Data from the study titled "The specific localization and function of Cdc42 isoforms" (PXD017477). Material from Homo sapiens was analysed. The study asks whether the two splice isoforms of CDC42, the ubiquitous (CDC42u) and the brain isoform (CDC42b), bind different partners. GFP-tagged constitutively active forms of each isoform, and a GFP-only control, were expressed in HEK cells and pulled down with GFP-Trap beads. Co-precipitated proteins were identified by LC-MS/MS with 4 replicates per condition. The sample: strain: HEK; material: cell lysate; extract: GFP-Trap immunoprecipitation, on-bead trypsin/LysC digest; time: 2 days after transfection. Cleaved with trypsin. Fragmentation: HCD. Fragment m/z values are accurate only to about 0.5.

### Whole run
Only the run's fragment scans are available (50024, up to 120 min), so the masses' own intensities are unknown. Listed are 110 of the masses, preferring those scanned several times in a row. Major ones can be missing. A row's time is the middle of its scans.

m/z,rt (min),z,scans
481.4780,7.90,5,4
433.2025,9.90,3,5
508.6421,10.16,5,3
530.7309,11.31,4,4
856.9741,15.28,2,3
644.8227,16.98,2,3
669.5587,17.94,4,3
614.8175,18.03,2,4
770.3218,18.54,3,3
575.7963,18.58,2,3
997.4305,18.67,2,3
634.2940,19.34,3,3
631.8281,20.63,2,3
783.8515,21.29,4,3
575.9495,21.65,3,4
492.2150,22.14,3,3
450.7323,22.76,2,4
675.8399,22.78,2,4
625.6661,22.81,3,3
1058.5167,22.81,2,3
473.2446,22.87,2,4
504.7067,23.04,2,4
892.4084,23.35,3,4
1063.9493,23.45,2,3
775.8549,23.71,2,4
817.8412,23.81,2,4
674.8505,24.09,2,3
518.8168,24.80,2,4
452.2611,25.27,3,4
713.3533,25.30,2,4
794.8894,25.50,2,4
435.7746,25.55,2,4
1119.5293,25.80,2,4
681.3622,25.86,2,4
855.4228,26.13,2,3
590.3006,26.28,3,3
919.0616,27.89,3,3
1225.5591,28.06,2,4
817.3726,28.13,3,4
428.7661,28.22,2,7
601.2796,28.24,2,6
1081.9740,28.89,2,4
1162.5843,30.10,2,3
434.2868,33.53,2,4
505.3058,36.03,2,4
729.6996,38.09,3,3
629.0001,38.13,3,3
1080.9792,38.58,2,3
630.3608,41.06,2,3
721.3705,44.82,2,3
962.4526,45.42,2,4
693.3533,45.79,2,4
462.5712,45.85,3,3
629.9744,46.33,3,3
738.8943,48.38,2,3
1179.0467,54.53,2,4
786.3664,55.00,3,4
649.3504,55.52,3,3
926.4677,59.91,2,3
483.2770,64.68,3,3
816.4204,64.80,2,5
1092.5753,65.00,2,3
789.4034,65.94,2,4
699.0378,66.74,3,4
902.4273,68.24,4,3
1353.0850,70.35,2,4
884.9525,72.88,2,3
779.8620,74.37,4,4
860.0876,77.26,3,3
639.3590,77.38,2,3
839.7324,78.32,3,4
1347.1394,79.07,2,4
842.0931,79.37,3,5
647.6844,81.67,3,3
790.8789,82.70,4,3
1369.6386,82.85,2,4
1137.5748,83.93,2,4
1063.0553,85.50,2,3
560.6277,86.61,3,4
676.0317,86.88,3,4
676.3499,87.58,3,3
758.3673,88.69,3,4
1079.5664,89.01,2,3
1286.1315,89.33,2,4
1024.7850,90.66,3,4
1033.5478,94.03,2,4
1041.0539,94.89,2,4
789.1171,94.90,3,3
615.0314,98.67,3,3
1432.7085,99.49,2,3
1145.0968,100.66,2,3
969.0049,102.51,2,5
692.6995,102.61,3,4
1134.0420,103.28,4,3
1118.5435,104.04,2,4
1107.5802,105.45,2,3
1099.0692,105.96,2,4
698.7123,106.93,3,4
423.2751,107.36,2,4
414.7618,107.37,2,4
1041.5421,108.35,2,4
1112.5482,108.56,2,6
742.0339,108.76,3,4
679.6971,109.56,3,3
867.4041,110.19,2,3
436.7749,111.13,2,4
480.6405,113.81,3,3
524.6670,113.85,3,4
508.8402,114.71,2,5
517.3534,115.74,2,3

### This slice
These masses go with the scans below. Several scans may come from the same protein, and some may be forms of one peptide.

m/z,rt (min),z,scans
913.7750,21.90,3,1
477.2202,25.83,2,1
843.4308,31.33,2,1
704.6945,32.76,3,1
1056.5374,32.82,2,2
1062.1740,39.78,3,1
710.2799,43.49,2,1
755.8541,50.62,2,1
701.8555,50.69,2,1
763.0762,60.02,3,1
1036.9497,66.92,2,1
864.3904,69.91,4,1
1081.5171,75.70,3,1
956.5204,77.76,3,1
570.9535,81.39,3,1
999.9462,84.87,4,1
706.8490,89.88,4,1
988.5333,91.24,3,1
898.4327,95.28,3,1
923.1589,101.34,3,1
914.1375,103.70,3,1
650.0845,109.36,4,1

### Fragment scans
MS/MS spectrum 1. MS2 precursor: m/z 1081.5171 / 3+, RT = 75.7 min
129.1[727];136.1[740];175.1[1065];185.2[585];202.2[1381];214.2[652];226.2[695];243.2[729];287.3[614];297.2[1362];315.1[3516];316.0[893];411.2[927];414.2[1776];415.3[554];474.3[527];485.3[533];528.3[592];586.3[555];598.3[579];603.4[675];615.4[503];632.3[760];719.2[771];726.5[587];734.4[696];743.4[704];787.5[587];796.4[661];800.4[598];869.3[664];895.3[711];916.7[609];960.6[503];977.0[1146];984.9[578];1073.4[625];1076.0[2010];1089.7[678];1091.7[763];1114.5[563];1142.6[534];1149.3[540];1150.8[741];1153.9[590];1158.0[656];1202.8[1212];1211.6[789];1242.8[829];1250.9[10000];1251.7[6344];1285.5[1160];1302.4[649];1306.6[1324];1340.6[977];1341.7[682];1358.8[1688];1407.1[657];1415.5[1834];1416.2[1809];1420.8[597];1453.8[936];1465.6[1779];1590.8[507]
Top hit: NSIVNSQPPEKQQAMHLCFENLMEGIER (90%)
Peak identities: y21++ 1250.9; b3+ 315.1; y24++ 1415.5; b4+ 414.2; b2+ 202.2; b3-H2O+ 297.2; y25+++ 977.0; y1+ 175.1; y11+ 1340.6; y12+ 1453.8; b7+ 743.4; y6+ 734.4; y11+ isotope 1341.7; y5+ 603.4; y9-NH3+ 1073.4; b5+ 528.3; y19++ 1153.9; b2-NH3+ 185.2; y5-NH3+ 586.3; b4+ isotope 415.3; y4+ 474.3; y13+ 1590.8; b6+ 615.4

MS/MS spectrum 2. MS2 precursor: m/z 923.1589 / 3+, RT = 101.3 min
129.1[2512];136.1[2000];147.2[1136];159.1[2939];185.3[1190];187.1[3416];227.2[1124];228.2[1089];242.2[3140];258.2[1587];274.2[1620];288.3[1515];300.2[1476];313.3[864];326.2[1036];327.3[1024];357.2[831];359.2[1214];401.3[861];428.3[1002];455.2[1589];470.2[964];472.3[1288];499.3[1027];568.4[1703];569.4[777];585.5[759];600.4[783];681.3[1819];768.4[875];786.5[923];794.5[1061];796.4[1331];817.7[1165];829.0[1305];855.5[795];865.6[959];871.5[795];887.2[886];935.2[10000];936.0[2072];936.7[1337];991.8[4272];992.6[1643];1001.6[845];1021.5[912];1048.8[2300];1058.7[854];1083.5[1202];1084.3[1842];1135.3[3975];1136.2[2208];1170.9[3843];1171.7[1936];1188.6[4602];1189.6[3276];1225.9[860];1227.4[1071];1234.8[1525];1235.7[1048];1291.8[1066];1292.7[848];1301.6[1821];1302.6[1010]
Top hit: SVIQACALLPDLEILPSGDRTEIGEK (90%)
Peak identities: y17++ 935.2; y11+ 1188.6; y18++ 991.8; y21++ 1135.3; y22++ 1170.9; b2+ 187.1; y11+ isotope 1189.6; a2+ 159.1; y1-H2O+ 129.1; y12+ 1301.6; y2-H2O+ 258.2; y23++ 1234.8; y5++ 288.3; b3+ 300.2; y15++ 829.0; y20++ or a11+ 1083.5; y1+ 147.2; b5+ 499.3; y12+ isotope 1302.6; b4+ 428.3; b8+ 786.5; b8-H2O+ 768.4; a9+ 871.5

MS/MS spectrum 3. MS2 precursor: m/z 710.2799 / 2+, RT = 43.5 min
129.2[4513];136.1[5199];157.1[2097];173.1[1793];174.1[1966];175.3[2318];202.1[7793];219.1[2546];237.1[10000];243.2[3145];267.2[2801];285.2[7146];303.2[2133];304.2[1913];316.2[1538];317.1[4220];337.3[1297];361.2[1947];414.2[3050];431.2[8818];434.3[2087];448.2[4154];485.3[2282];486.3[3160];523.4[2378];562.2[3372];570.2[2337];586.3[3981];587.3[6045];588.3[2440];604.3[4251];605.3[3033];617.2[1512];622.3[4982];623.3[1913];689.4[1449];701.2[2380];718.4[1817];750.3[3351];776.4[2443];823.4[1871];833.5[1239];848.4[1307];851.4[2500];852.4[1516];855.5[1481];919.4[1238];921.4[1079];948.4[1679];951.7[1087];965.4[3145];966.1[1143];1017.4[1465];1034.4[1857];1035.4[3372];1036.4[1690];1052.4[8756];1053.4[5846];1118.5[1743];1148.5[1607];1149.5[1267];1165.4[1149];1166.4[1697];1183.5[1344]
Top hit: NSTYGVNSNDMMS (99%)
Peak identities: y2+ 237.1; b10+ 1052.4; b2+ 202.1; b3-H2O+ 285.2; b10+ isotope 1053.4; immonium Y 136.1; b6+ 622.3; b6-H2O+ 604.3; b4-H2O+ 448.2; y2-H2O+ 219.1; p-H2O++ 701.2; b5+ 523.4; b3+ 303.2; a2+ 174.1; b6+ isotope 623.3; b8+ 823.4; b10-H2O+ 1034.4; b7-H2O+ 718.4; b11-NH3+ 1166.4; b11+ 1183.5; b9-H2O+ 919.4; b11-H2O+ 1165.4

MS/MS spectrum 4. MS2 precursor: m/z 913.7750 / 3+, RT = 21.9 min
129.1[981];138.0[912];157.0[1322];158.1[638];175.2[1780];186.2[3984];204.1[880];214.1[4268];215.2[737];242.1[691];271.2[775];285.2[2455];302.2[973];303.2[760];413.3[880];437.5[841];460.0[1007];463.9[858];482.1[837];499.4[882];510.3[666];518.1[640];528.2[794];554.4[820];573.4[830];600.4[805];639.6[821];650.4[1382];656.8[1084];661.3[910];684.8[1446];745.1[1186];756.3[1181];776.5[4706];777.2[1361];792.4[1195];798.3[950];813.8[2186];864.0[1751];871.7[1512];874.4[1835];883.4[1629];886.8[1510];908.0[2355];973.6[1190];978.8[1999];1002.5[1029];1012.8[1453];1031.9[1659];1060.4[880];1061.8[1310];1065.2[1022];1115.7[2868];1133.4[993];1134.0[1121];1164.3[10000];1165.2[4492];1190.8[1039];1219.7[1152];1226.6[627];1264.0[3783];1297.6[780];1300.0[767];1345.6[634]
Top hit: NVAQPPASSQGRQEAESQPCTSTLPR (90%)
Peak identities: y22++ 1164.3; y22+++ 776.5; b2+ 214.1; a2+ 186.2; y24++ 1264.0; y21++ 1115.7; b3+ 285.2; p-H2O+++ 908.0; y8+ 874.4; y1+ 175.2; y19++ 1031.9; a7+ 650.4; y9+ 1002.5; b13++ or b7-NH3+ 661.3; b4+ 413.3; y5+ 573.4; b5+ 510.3

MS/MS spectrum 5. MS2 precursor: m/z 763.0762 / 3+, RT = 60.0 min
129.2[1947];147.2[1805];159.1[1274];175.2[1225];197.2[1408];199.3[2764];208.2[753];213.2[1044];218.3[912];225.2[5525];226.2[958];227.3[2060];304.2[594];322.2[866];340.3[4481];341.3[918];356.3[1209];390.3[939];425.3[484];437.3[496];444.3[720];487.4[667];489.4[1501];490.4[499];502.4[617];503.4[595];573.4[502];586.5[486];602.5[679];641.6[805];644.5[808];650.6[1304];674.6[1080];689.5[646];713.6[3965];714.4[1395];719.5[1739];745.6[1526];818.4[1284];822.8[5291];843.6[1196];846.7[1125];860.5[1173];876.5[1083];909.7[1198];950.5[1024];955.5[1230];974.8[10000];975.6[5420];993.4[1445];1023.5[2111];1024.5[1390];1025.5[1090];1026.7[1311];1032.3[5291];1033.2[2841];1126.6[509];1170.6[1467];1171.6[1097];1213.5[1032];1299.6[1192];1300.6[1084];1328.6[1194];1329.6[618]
Top hit: SHDPEEAIRHDVIVSIVTAAK (95%)
Peak identities: y18++ 974.8; b2+ 225.2; y19++ 1032.3; b3+ 340.3; y1-H2O+ 129.2; y1+ 147.2; y5+ 489.4; a2+ 197.2; b19-H2O++ 1026.7; b15++ 843.6; y4+ 390.3; y2+ 218.3; b3-H2O+ 322.2; b11++ 644.5; b2-NH3+ 208.2; y6+ 602.5; y7+ 689.5; y5+ isotope 490.4; b4+ 437.3

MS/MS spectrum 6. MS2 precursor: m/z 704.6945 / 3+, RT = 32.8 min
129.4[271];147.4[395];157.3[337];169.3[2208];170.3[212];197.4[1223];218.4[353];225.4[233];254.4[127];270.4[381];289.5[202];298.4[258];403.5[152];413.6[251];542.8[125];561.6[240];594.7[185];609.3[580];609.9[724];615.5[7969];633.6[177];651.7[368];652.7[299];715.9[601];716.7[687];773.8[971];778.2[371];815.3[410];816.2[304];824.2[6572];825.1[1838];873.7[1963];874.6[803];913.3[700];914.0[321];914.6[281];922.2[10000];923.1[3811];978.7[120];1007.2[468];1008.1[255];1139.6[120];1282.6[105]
Top hit: VGIPVTDENGNRLGESANAAK (99%)
Peak identities: y18++ 922.2; y16++ 824.2; y17++ 873.7; y15++ 773.8; y14++ 715.9; y20++ 1007.2; y16-H2O++ 815.3; y1+ 147.4; b3+ 270.4; y13++ 651.7; y2+ 218.4; b2+ 157.3; y6+ 561.6; y3+ 289.5; y4+ 403.5

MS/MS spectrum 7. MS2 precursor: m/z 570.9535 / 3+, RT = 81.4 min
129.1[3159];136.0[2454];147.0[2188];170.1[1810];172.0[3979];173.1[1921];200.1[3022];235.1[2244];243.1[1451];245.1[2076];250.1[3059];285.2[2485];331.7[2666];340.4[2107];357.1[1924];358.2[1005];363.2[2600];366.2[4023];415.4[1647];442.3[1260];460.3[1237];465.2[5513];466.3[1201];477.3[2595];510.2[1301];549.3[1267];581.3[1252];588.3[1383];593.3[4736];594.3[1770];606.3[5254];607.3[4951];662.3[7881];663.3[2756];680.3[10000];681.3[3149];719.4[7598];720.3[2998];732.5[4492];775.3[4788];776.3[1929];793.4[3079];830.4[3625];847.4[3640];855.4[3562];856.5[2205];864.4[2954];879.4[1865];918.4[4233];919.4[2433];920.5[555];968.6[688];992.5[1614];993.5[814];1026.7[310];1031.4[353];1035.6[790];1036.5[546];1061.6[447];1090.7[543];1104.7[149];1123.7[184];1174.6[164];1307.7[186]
Top hit: [+42.0106]-ADHVQSLAQLENLCK (90%)
Peak identities: b6+ 680.3; b6-H2O+ 662.3; y6+ 719.4; b4+ 465.2; y5+ 606.3; b7-H2O+ 775.3; b5+ 593.3; y8+ 918.4; b3+ 366.2; y7+ 847.4; y1-H2O+ 129.1; b6+ isotope 681.3; b7+ 793.4; y2+ 250.1; y6+ isotope 720.3; b8+ 864.4; y3+ 363.2; y4+ 477.3; y8+ isotope 919.4; y1+ 147.0; b7-H2O+ isotope 776.3; b5+ isotope 594.3; y7-H2O++ 415.4; b9+ 992.5; y5-H2O+ 588.3; b4+ isotope 466.3; b9+ isotope 993.5; y9+ 1031.4

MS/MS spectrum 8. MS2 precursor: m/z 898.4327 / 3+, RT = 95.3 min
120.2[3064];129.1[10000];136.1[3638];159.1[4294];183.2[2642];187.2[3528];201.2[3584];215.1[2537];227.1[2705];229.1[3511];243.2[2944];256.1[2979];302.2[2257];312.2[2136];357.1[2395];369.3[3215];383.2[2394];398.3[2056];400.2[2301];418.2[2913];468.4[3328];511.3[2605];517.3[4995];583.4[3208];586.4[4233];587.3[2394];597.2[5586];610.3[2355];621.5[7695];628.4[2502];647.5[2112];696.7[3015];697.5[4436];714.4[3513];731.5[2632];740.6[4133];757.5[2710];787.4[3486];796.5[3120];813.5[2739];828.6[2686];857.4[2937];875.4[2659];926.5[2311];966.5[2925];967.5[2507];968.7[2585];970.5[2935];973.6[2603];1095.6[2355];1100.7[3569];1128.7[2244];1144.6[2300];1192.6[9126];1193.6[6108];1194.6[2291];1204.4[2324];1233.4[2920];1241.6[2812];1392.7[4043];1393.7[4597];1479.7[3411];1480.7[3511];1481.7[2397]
Top hit: IDATQVEVNPFGETPEGQVVCFDAK (90%)
Peak identities: y1-H2O+ 129.1; y11+ 1192.6; y11+ isotope 1193.6; y14++ 740.6; a2+ 201.2; b2+ 229.1; y14+ isotope 1480.7; y14+ 1479.7; y5+ 583.4; immonium F 120.2; b9+ 970.5; y9+ 966.5; y23++ 1233.4; b7+ 757.5; y14-H2O++ 731.5; b5-H2O+ 511.3; b6+ 628.4; b4-H2O+ 383.2; b6-H2O+ 610.3; y10+ 1095.6; y12++ 647.5

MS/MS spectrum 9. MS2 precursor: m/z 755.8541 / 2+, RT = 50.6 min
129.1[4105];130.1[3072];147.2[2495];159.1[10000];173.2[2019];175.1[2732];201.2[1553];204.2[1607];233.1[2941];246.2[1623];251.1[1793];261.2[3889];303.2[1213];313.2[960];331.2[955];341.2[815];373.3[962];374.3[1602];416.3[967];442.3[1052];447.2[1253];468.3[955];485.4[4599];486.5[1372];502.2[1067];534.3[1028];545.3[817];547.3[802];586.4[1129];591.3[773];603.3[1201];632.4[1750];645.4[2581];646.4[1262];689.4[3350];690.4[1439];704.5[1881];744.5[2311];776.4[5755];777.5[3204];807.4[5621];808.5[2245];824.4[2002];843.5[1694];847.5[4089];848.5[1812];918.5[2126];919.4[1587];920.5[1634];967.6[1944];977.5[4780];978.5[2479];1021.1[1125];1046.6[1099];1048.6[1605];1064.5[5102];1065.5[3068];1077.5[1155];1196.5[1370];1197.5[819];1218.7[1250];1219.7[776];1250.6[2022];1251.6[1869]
Top hit: MEWSGICTTQQVK (90%)
Peak identities: immonium W 159.1; y7+ 807.4; y10+ 1064.5; y9+ 977.5; y1-H2O+ 129.1; b2+ 261.2; y10+ isotope 1065.5; a2+ 233.1; y1+ 147.2; y9+ isotope 978.5; y7+ isotope 808.5; y11+ 1250.6; y6+ 704.5; y11+ isotope 1251.6; y8+ 920.5; y2+ 246.2; y3+ 374.3; b3+ 447.2; y5+ 603.3; y10-H2O+ 1046.6; y4+ 502.2; b4+ 534.3; b5+ 591.3

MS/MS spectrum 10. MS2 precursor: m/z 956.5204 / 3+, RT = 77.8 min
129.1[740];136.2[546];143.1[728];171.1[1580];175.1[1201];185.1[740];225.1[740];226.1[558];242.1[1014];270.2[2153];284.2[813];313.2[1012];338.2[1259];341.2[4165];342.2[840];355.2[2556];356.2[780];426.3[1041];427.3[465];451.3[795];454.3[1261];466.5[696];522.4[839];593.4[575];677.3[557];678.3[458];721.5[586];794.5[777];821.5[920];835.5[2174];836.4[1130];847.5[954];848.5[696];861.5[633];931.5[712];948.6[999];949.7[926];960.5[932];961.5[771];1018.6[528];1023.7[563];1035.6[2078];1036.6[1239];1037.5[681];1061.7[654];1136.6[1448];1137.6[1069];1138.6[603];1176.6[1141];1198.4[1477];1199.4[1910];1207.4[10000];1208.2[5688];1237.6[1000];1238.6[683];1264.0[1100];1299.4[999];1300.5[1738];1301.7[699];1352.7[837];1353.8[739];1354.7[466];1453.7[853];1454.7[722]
Top hit: unidentified

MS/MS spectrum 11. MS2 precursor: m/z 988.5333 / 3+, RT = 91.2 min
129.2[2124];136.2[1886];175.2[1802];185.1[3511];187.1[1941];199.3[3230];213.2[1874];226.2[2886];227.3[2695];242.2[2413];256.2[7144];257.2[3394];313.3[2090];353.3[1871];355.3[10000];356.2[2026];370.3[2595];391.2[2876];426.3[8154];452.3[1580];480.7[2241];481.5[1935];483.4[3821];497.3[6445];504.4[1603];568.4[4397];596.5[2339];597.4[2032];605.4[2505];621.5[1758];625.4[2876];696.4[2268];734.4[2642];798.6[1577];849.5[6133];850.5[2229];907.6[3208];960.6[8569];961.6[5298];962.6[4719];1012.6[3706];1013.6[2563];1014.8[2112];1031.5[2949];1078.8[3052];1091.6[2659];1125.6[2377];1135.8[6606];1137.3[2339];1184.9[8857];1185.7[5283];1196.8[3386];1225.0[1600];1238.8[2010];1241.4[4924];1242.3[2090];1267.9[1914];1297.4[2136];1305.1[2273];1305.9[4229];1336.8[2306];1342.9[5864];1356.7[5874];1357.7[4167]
Top hit: ILQQIVLQDERGVDPDLAPLENFNVK (90%)
Peak identities: b3+ 355.3; y21++ 1184.9; y8+ 960.6; y12+ 1356.7; y8+ isotope 961.6; y22++ 1241.4; y12+ isotope 1357.7; b4+ 483.4; a2+ 199.3; y19++ 1078.8; y9+ 1031.5; b5+ 596.5; b11+ 1336.8; y23++ 1305.1; y8++ 480.7; y1-H2O+ 129.2; b3+ isotope 356.2; y5+ 621.5

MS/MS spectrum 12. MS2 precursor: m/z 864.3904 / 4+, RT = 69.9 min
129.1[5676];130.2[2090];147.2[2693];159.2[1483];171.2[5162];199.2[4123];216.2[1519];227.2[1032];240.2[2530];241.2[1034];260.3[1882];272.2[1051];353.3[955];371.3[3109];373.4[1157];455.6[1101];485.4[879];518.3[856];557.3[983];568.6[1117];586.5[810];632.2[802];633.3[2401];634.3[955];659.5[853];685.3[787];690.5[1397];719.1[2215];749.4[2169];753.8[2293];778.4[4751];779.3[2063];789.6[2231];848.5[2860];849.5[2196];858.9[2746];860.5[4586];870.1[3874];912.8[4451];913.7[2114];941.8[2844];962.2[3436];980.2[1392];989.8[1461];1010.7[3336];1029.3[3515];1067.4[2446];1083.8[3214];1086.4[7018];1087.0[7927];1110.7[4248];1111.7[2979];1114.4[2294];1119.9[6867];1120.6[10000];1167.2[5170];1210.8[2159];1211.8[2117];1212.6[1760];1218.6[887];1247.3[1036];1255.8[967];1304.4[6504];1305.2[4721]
Top hit: PTGDFDSKPSWADQVEEEGEDDKCVTSELLK (90%)
Peak identities: y29+++ 1086.4; y30+++ 1119.9; y23++ 1304.4; y1-H2O+ 129.1; a2+ 171.2; y16++ or y24+++ 912.8; b2+ 199.2; y23+++ 870.1; y17++ 962.2; y19++ 1083.8; b4+ 371.3; b8+ 848.5; y25+++ 941.8; y1+ 147.2; y28+++ 1067.4; b6+ 633.3; y7+ 789.6; y13++ 719.1; y2+ 260.3; immonium W 159.2; y6+ 690.5; y26+++ 980.2; y3+ 373.4; y10++ 568.6; y22++ 1255.8; b4-H2O+ 353.3; b6+ isotope 634.3; b11+ 1218.6; y4-NH3+ 485.4; b5+ 518.3

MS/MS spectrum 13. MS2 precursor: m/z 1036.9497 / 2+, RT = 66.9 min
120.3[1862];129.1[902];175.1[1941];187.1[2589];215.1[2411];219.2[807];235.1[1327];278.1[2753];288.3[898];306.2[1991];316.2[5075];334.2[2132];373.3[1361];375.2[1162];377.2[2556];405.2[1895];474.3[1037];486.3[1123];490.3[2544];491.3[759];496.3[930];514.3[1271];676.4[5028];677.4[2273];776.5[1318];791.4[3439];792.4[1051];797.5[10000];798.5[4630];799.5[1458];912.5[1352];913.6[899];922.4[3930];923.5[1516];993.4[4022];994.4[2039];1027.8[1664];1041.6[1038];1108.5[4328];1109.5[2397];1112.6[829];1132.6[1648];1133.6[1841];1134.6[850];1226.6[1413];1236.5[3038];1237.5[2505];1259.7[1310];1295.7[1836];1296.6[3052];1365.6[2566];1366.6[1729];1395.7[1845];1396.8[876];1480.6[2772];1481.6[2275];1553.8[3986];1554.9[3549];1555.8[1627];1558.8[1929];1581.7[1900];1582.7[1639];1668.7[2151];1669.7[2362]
Top hit: VSFASTDEQDAMDGELVCR (90%)
Peak identities: b3-H2O+ 316.2; y6+ 676.4; y10+ 1108.5; y9+ 993.4; y8+ 922.4; y7+ 791.4; y11+ 1236.5; y13+ 1480.6; y2+ 278.1; b2+ 187.1; y12+ 1365.6; y3+ 377.2; y4+ 490.3; y11+ isotope 1237.5; y10+ isotope 1109.5; y15+ isotope 1669.7; y13+ isotope 1481.6; y6+ isotope 677.4; y15+ 1668.7; b3+ 334.2; y9+ isotope 994.4; a3+ 306.2; y1+ 175.1; y14+ 1581.7; b4+ 405.2; b11-H2O+ 1133.6; y12+ isotope 1366.6; p-H2O++ 1027.8; y14+ isotope 1582.7; y8+ isotope 923.5; y7+ isotope 792.4; b5-H2O+ 474.3; b11-H2O+ isotope 1134.6; y4+ isotope 491.3

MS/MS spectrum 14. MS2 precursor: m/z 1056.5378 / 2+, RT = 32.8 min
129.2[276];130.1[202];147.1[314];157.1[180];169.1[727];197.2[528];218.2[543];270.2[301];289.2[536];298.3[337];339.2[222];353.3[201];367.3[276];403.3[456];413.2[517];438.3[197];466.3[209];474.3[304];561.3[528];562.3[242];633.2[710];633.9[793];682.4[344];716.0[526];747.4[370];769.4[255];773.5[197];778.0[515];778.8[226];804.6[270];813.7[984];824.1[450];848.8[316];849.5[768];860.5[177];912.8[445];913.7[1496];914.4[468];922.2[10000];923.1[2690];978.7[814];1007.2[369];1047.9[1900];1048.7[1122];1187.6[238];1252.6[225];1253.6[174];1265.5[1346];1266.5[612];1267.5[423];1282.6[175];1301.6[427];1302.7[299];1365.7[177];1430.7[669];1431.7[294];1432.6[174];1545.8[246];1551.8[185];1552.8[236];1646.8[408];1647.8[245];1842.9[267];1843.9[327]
The same neutral mass as scan 6, in a different charge state and at about the same time. The peaks in common include that scan's y2+, y3+, y4+, y6+, y14++, y16++, y18++ and y20++.
Top hit: VGIPVTDENGNRLGESANAAK (99%)
Peak identities: y18++ 922.2; p-H2O++ 1047.9; y19++ 978.7; y14+ 1430.7; y2+ 218.2; y3+ 289.2; y6+ 561.3; y14++ 716.0; y4+ 403.3; y16++ 824.1; y13+ 1301.6; y16+ 1646.8; y8+ 747.4; y20++ 1007.2; b7+ 682.4; y18+ isotope 1843.9; y1+ 147.1; y5+ 474.3; b3+ 270.2; y13+ isotope 1302.7; y14+ isotope 1431.7; b4+ 367.3; y18+ 1842.9; y15+ 1545.8; y16+ isotope 1647.8; y6+ isotope 562.3; y12+ 1187.6; b12+ 1252.6; a4+ 339.2; b5+ 466.3; a5+ 438.3; b15+ 1551.8; b2+ 157.1; b13+ 1365.7; y9+ 860.5; b12+ isotope 1253.6

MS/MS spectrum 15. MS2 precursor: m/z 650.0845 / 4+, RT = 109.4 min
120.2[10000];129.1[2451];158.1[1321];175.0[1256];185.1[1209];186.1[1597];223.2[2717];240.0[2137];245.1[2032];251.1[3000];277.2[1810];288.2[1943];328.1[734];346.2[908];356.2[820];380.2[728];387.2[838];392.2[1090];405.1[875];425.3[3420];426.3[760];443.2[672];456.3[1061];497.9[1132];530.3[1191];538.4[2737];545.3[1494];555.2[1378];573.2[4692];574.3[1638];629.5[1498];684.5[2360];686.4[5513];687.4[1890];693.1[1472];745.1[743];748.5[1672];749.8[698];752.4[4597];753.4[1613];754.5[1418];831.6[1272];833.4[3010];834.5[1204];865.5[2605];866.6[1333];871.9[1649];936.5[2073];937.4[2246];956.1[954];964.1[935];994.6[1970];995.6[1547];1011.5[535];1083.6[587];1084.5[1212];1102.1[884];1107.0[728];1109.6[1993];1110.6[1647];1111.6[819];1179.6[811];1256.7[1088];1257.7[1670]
Top hit: KDTEVLFCFEQFDELTLLHLR via the M+1 peak (90%)
Peak identities: immonium F 120.2; b6+ 686.4; b5+ 573.2; y6+ 752.4; y3+ 425.3; b7+ 833.4; y4+ 538.4; y7+ 865.5; b8+ 936.5; y9+ 1109.6; y8+ 994.6; y2+ 288.2; b6+ isotope 687.4; y12-H2O++ 748.5; y9+ isotope 1110.6; b5+ isotope 574.3; y6+ isotope 753.4; y8+ isotope 995.6; a5+ 545.3; y11++ 693.1; b5-H2O+ or y9++ 555.2; y1-NH3+ 158.1; y1+ 175.0; b7+ isotope 834.5; y8++ 497.9; y10+ 1256.7; y15++ 956.1; y3+ isotope 426.3; b3-NH3+ 328.1; b9+ 1083.6

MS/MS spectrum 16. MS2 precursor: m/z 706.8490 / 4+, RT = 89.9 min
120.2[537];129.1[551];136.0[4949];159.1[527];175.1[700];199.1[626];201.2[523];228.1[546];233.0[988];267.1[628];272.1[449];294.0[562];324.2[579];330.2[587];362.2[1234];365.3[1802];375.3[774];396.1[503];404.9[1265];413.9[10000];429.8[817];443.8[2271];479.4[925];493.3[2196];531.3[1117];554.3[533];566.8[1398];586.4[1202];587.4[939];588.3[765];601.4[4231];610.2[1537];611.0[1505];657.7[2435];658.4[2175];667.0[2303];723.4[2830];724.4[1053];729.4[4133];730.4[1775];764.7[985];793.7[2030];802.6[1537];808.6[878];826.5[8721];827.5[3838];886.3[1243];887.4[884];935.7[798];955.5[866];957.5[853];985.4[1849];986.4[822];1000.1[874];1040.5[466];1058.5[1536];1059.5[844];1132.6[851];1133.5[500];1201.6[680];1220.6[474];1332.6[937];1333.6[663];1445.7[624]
Top hit: ARHGGEDYVFSLLTGYCEPPTGVSLR (90%)
Peak identities: y8++ 413.9; y8+ 826.5; immonium Y 136.0; b11-H2O++ 601.4; y7+ 729.4; y8+ isotope 827.5; b7+ or b13++ 723.4; b12++ or b18+++ 667.0; b8++ 443.8; b9++ 493.3; b9+ 985.4; y7++ or b3+ 365.3; y7+ isotope 730.4; b11++ 610.2; b15++ 802.6; y10+ 1058.5; b10++ 566.8; b8+ 886.3; b7++ 362.2; y5+ 531.3; b12+ 1332.6; b8+ isotope 887.4; b18++ 1000.1; y9+ 955.5; a9+ 957.5; b10+ 1132.6; y10+ isotope 1059.5; b9+ isotope 986.4; b17++ 935.7; y3+ 375.3; y1+ 175.1; b11-H2O+ 1201.6; b12+ isotope 1333.6; b13+ 1445.7; b2+ 228.1; immonium F 120.2; b10+ isotope 1133.5; y10-H2O+ 1040.5

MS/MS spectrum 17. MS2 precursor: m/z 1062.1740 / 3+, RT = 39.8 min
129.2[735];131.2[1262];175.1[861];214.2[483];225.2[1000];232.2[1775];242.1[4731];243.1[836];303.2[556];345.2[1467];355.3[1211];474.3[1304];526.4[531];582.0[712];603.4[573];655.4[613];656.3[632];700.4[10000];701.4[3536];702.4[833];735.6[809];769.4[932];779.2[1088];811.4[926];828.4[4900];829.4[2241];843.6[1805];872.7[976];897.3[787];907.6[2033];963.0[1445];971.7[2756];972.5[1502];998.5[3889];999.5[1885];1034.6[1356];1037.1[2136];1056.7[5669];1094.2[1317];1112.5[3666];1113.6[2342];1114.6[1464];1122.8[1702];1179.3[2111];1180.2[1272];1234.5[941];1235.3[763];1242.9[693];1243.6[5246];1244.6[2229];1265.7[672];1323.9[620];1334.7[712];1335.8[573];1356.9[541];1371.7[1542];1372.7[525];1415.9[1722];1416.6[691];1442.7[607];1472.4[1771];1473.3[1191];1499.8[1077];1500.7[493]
Top hit: IQLGKDNQHQGSYSEGAQMNGIQPEEIGR (99%)
Peak identities: y6+ 700.4; y11+ 1243.6; y7+ 828.4; b2+ 242.1; y9+ 998.5; y10+ 1112.5; y6+ isotope 701.4; b18++ 971.7; y10+ isotope 1113.6; y7+ isotope 829.4; y11+ isotope 1244.6; b19++ 1037.1; b22++ 1179.3; b17++ 907.6; y9+ isotope 999.5; b15++ 843.6; y2+ 232.2; y27++ 1472.4; y26++ 1415.9; b21++ 1122.8; y12+ 1371.7; y3+ 345.2; b9+ 1034.6; b20++ 1094.2; y4+ 474.3; b3+ 355.3; b14++ 779.2; y14+ 1499.8; b2-NH3+ 225.2; b7+ 769.4; y7-NH3+ 811.4; y1+ 175.1; b13++ 735.6; y23++ 1265.7; b6+ 655.4; y13+ 1442.7; y5+ 603.4; y12+ isotope 1372.7; y14+ isotope 1500.7

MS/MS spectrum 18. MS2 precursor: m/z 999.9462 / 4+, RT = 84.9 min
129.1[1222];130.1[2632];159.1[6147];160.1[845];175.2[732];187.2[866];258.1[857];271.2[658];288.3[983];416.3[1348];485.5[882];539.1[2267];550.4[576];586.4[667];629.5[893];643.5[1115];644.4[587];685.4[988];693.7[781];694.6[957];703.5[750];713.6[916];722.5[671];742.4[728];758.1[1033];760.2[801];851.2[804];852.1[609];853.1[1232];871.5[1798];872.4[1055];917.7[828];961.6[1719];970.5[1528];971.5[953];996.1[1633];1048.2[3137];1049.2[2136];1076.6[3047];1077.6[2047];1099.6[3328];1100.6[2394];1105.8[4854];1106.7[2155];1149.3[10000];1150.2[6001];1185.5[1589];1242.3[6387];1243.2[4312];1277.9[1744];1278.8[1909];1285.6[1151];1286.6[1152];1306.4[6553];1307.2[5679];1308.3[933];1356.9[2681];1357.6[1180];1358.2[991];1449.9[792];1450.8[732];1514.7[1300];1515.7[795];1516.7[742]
Top hit: MRNPWGEVEWTGAWSDSSSEWNNVDPYERDQLR (99%)
Peak identities: y19++ 1149.3; y22++ 1306.4; y20++ 1242.3; immonium W 159.1; y18++ 1105.8; b9+ 1099.6; y17++ 1048.2; y8+ 1076.6; y23++ 1356.9; b9+ isotope 1100.6; y8++ 539.1; y8+ isotope 1077.6; b7+ 871.5; y21++ 1277.9; b8+ 970.5; y3+ 416.3; b13+ 1514.7; y13++ 853.1; b10+ isotope 1286.6; b10+ 1285.6; b10++ 643.5; b7+ isotope 872.4; b13++ 758.1; b5+ 685.4; y2+ or b2+ 288.3; b8+ isotope 971.5; y14++ 917.7; b14++ 851.2; y12++ 760.2; b13+ isotope 1515.7; y24++ 1449.9; y1+ 175.2; b6+ 742.4; b12++ 722.5; b9++ 550.4

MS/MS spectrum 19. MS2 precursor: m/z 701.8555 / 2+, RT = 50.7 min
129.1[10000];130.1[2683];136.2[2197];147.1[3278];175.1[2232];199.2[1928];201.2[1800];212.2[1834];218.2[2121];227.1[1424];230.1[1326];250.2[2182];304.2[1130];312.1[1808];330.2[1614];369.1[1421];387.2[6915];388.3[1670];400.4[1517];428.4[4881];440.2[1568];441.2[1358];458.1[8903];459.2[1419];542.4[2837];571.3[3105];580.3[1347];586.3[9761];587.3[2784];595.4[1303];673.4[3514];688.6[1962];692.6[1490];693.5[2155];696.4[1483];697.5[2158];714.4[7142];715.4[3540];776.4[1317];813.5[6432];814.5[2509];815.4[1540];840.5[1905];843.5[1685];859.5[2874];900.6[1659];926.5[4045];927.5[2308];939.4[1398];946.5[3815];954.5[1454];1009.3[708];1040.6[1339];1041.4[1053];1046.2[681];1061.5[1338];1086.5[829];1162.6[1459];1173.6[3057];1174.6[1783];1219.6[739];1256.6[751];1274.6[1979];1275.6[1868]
Top hit: KTSFVNFTDICK (90%)
Peak identities: y1-H2O+ 129.1; y1+ 147.1; y10+ 1173.6; y2+ 250.2; y11+ 1274.6; y7+ 840.5; y11+ isotope 1275.6; b2-H2O+ 212.2; y10+ isotope 1174.6; y8+ 939.4; b9+ 1040.6; b2+ 230.1; b9+ isotope 1041.4; y9+ 1086.5

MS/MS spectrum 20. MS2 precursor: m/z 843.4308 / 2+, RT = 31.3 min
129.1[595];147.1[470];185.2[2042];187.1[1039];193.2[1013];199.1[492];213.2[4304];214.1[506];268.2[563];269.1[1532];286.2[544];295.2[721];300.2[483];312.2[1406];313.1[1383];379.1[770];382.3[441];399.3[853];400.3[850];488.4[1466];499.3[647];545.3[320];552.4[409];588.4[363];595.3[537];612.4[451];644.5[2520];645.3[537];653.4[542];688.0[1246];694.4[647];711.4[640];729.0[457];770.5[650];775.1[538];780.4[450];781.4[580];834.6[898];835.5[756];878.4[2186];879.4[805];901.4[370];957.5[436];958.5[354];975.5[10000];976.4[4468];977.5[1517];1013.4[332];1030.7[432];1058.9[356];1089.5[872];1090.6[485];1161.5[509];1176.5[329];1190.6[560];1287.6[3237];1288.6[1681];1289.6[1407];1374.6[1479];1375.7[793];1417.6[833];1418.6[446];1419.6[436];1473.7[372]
Top hit: VLVSPTNPPGATSSCQK (90%)
Peak identities: y10+ 975.5; y10+ isotope 976.4; b2+ 213.2; y13+ 1287.6; y13++ 644.5; y9+ 878.4; a2+ 185.2; y13+ isotope 1288.6; y14+ 1374.6; y10++ 488.4; b3+ 312.2; y14++ 688.0; p-H2O++ 834.6; y11+ 1089.5; b4+ 399.3; y9+ isotope 879.4; y14+ isotope 1375.7; b3-NH3+ 295.2; b7-NH3+ 694.4; b7+ 711.4; y1-H2O+ 129.1; y8+ 781.4; y12+ 1190.6; y6+ 653.4; y11+ isotope 1090.6; y1+ 147.1; a8+ 780.4; y10-H2O+ 957.5; y5+ 552.4; y15+ 1473.7; y11++ 545.3

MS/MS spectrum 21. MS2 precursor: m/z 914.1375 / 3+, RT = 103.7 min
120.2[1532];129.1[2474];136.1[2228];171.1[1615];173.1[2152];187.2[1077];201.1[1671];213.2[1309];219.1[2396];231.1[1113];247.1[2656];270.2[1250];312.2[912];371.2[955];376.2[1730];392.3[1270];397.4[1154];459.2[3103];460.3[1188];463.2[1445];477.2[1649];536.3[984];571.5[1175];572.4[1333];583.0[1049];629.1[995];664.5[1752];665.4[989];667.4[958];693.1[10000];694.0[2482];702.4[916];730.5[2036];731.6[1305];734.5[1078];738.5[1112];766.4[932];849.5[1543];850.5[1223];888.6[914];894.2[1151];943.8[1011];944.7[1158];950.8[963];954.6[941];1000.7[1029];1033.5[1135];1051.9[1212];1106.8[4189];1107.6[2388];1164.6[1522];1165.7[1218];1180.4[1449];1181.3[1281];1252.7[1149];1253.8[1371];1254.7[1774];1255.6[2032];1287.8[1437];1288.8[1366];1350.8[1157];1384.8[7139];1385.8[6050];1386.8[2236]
Top hit: DMETIGFAVYEVPPELVGQPAVHLK via the M+1 peak (60%); DMETIGFAVYEVPPELVGQ(deam)PAVHLK (15%)
Either deamidation, or the instrument picked a heavier isotope.
Peak identities (top candidate): y13++ 693.1; y13+ 1384.8; y13+ isotope 1385.8; b4-H2O+ 459.2; b2+ 247.1; y1-H2O+ 129.1; a2+ 219.1; immonium Y 136.1; y6+ 664.5; b3+ 376.2; b4+ 477.2; y8+ 849.5; immonium F 120.2; y12+ 1287.8; y12+ isotope 1288.8; b4-H2O+ isotope 460.3; y3+ 397.4; y6+ isotope 665.4; b14-H2O++ or a7+ 766.4; y16++ 888.6

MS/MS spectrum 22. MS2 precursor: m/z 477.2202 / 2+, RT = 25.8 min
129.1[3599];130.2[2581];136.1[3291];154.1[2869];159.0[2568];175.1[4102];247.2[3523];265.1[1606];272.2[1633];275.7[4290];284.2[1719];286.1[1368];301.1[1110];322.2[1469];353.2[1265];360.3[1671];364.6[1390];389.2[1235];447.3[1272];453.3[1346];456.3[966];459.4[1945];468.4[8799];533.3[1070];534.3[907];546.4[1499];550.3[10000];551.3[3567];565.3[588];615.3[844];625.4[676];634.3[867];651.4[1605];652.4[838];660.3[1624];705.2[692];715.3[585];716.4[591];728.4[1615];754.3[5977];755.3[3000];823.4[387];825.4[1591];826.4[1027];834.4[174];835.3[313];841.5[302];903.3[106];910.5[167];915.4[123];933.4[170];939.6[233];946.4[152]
Top hit: QACTPMFR (90%)
Peak identities: y4+ 550.3; p-H2O++ 468.4; y6+ 754.3; y4++ 275.7; y1+ 175.1; y4+ isotope 551.3; y6+ isotope 755.3; y5+ 651.4; y7+ 825.4; y2+ 322.2; b3-NH3+ 286.1; y3+ 453.3; y4-NH3+ 533.3; y7+ isotope 826.4; b6-NH3+ 615.3; y5+ isotope 652.4

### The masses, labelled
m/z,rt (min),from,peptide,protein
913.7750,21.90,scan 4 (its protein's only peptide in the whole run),NVAQPPASSQGRQEAESQPCTSTLPR,LIN28B (rests on one peptide)
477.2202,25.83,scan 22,QACTPMFR,SHMT2
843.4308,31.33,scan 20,VLVSPTNPPGATSSCQK,USO1
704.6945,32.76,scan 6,VGIPVTDENGNRLGESANAAK,SFXN1
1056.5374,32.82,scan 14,VGIPVTDENGNRLGESANAAK,SFXN1
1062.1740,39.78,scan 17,IQLGKDNQHQGSYSEGAQMNGIQPEEIGR,USO1
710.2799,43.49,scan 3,NSTYGVNSNDMMS,XPO7
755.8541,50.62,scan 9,MEWSGICTTQQVK,GTF3C4
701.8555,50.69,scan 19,KTSFVNFTDICK,EIF2S2
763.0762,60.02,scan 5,SHDPEEAIRHDVIVSIVTAAK,PDS5B
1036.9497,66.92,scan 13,VSFASTDEQDAMDGELVCR,XPO7
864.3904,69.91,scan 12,PTGDFDSKPSWADQVEEEGEDDKCVTSELLK,EIF3G
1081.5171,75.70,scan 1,NSIVNSQPPEKQQAMHLCFENLMEGIER,XPO7
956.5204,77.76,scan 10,unknown,-
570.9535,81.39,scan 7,[+42.0106]-ADHVQSLAQLENLCK,XPO7
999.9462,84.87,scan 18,MRNPWGEVEWTGAWSDSSSEWNNVDPYERDQLR,CAPN1
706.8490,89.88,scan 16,ARHGGEDYVFSLLTGYCEPPTGVSLR,CYC1
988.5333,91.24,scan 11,ILQQIVLQDERGVDPDLAPLENFNVK,DAAM2
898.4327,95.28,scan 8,IDATQVEVNPFGETPEGQVVCFDAK,SUCLG2
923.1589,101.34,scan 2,SVIQACALLPDLEILPSGDRTEIGEK,ABCC1
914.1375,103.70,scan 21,DMETIGFAVYEVPPELVGQPAVHLK via the M+1 peak (uncertain),"CAPN1, if the peptide is right"
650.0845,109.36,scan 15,KDTEVLFCFEQFDELTLLHLR via the M+1 peak,TRAP1

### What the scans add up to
- Scans 1, 3, 7 and 13: 4 peptides of Exportin-7 (XPO7, Q9UIA9). These scans cover residues 2-16, 508-526, 1021-1048 and 1075-1087 of its 1087 residues.
- Scans 17 and 20: 2 peptides of General vesicular transport factor p115 (USO1, O60763). These scans cover residues 289-305 and 706-734 of its 962 residues.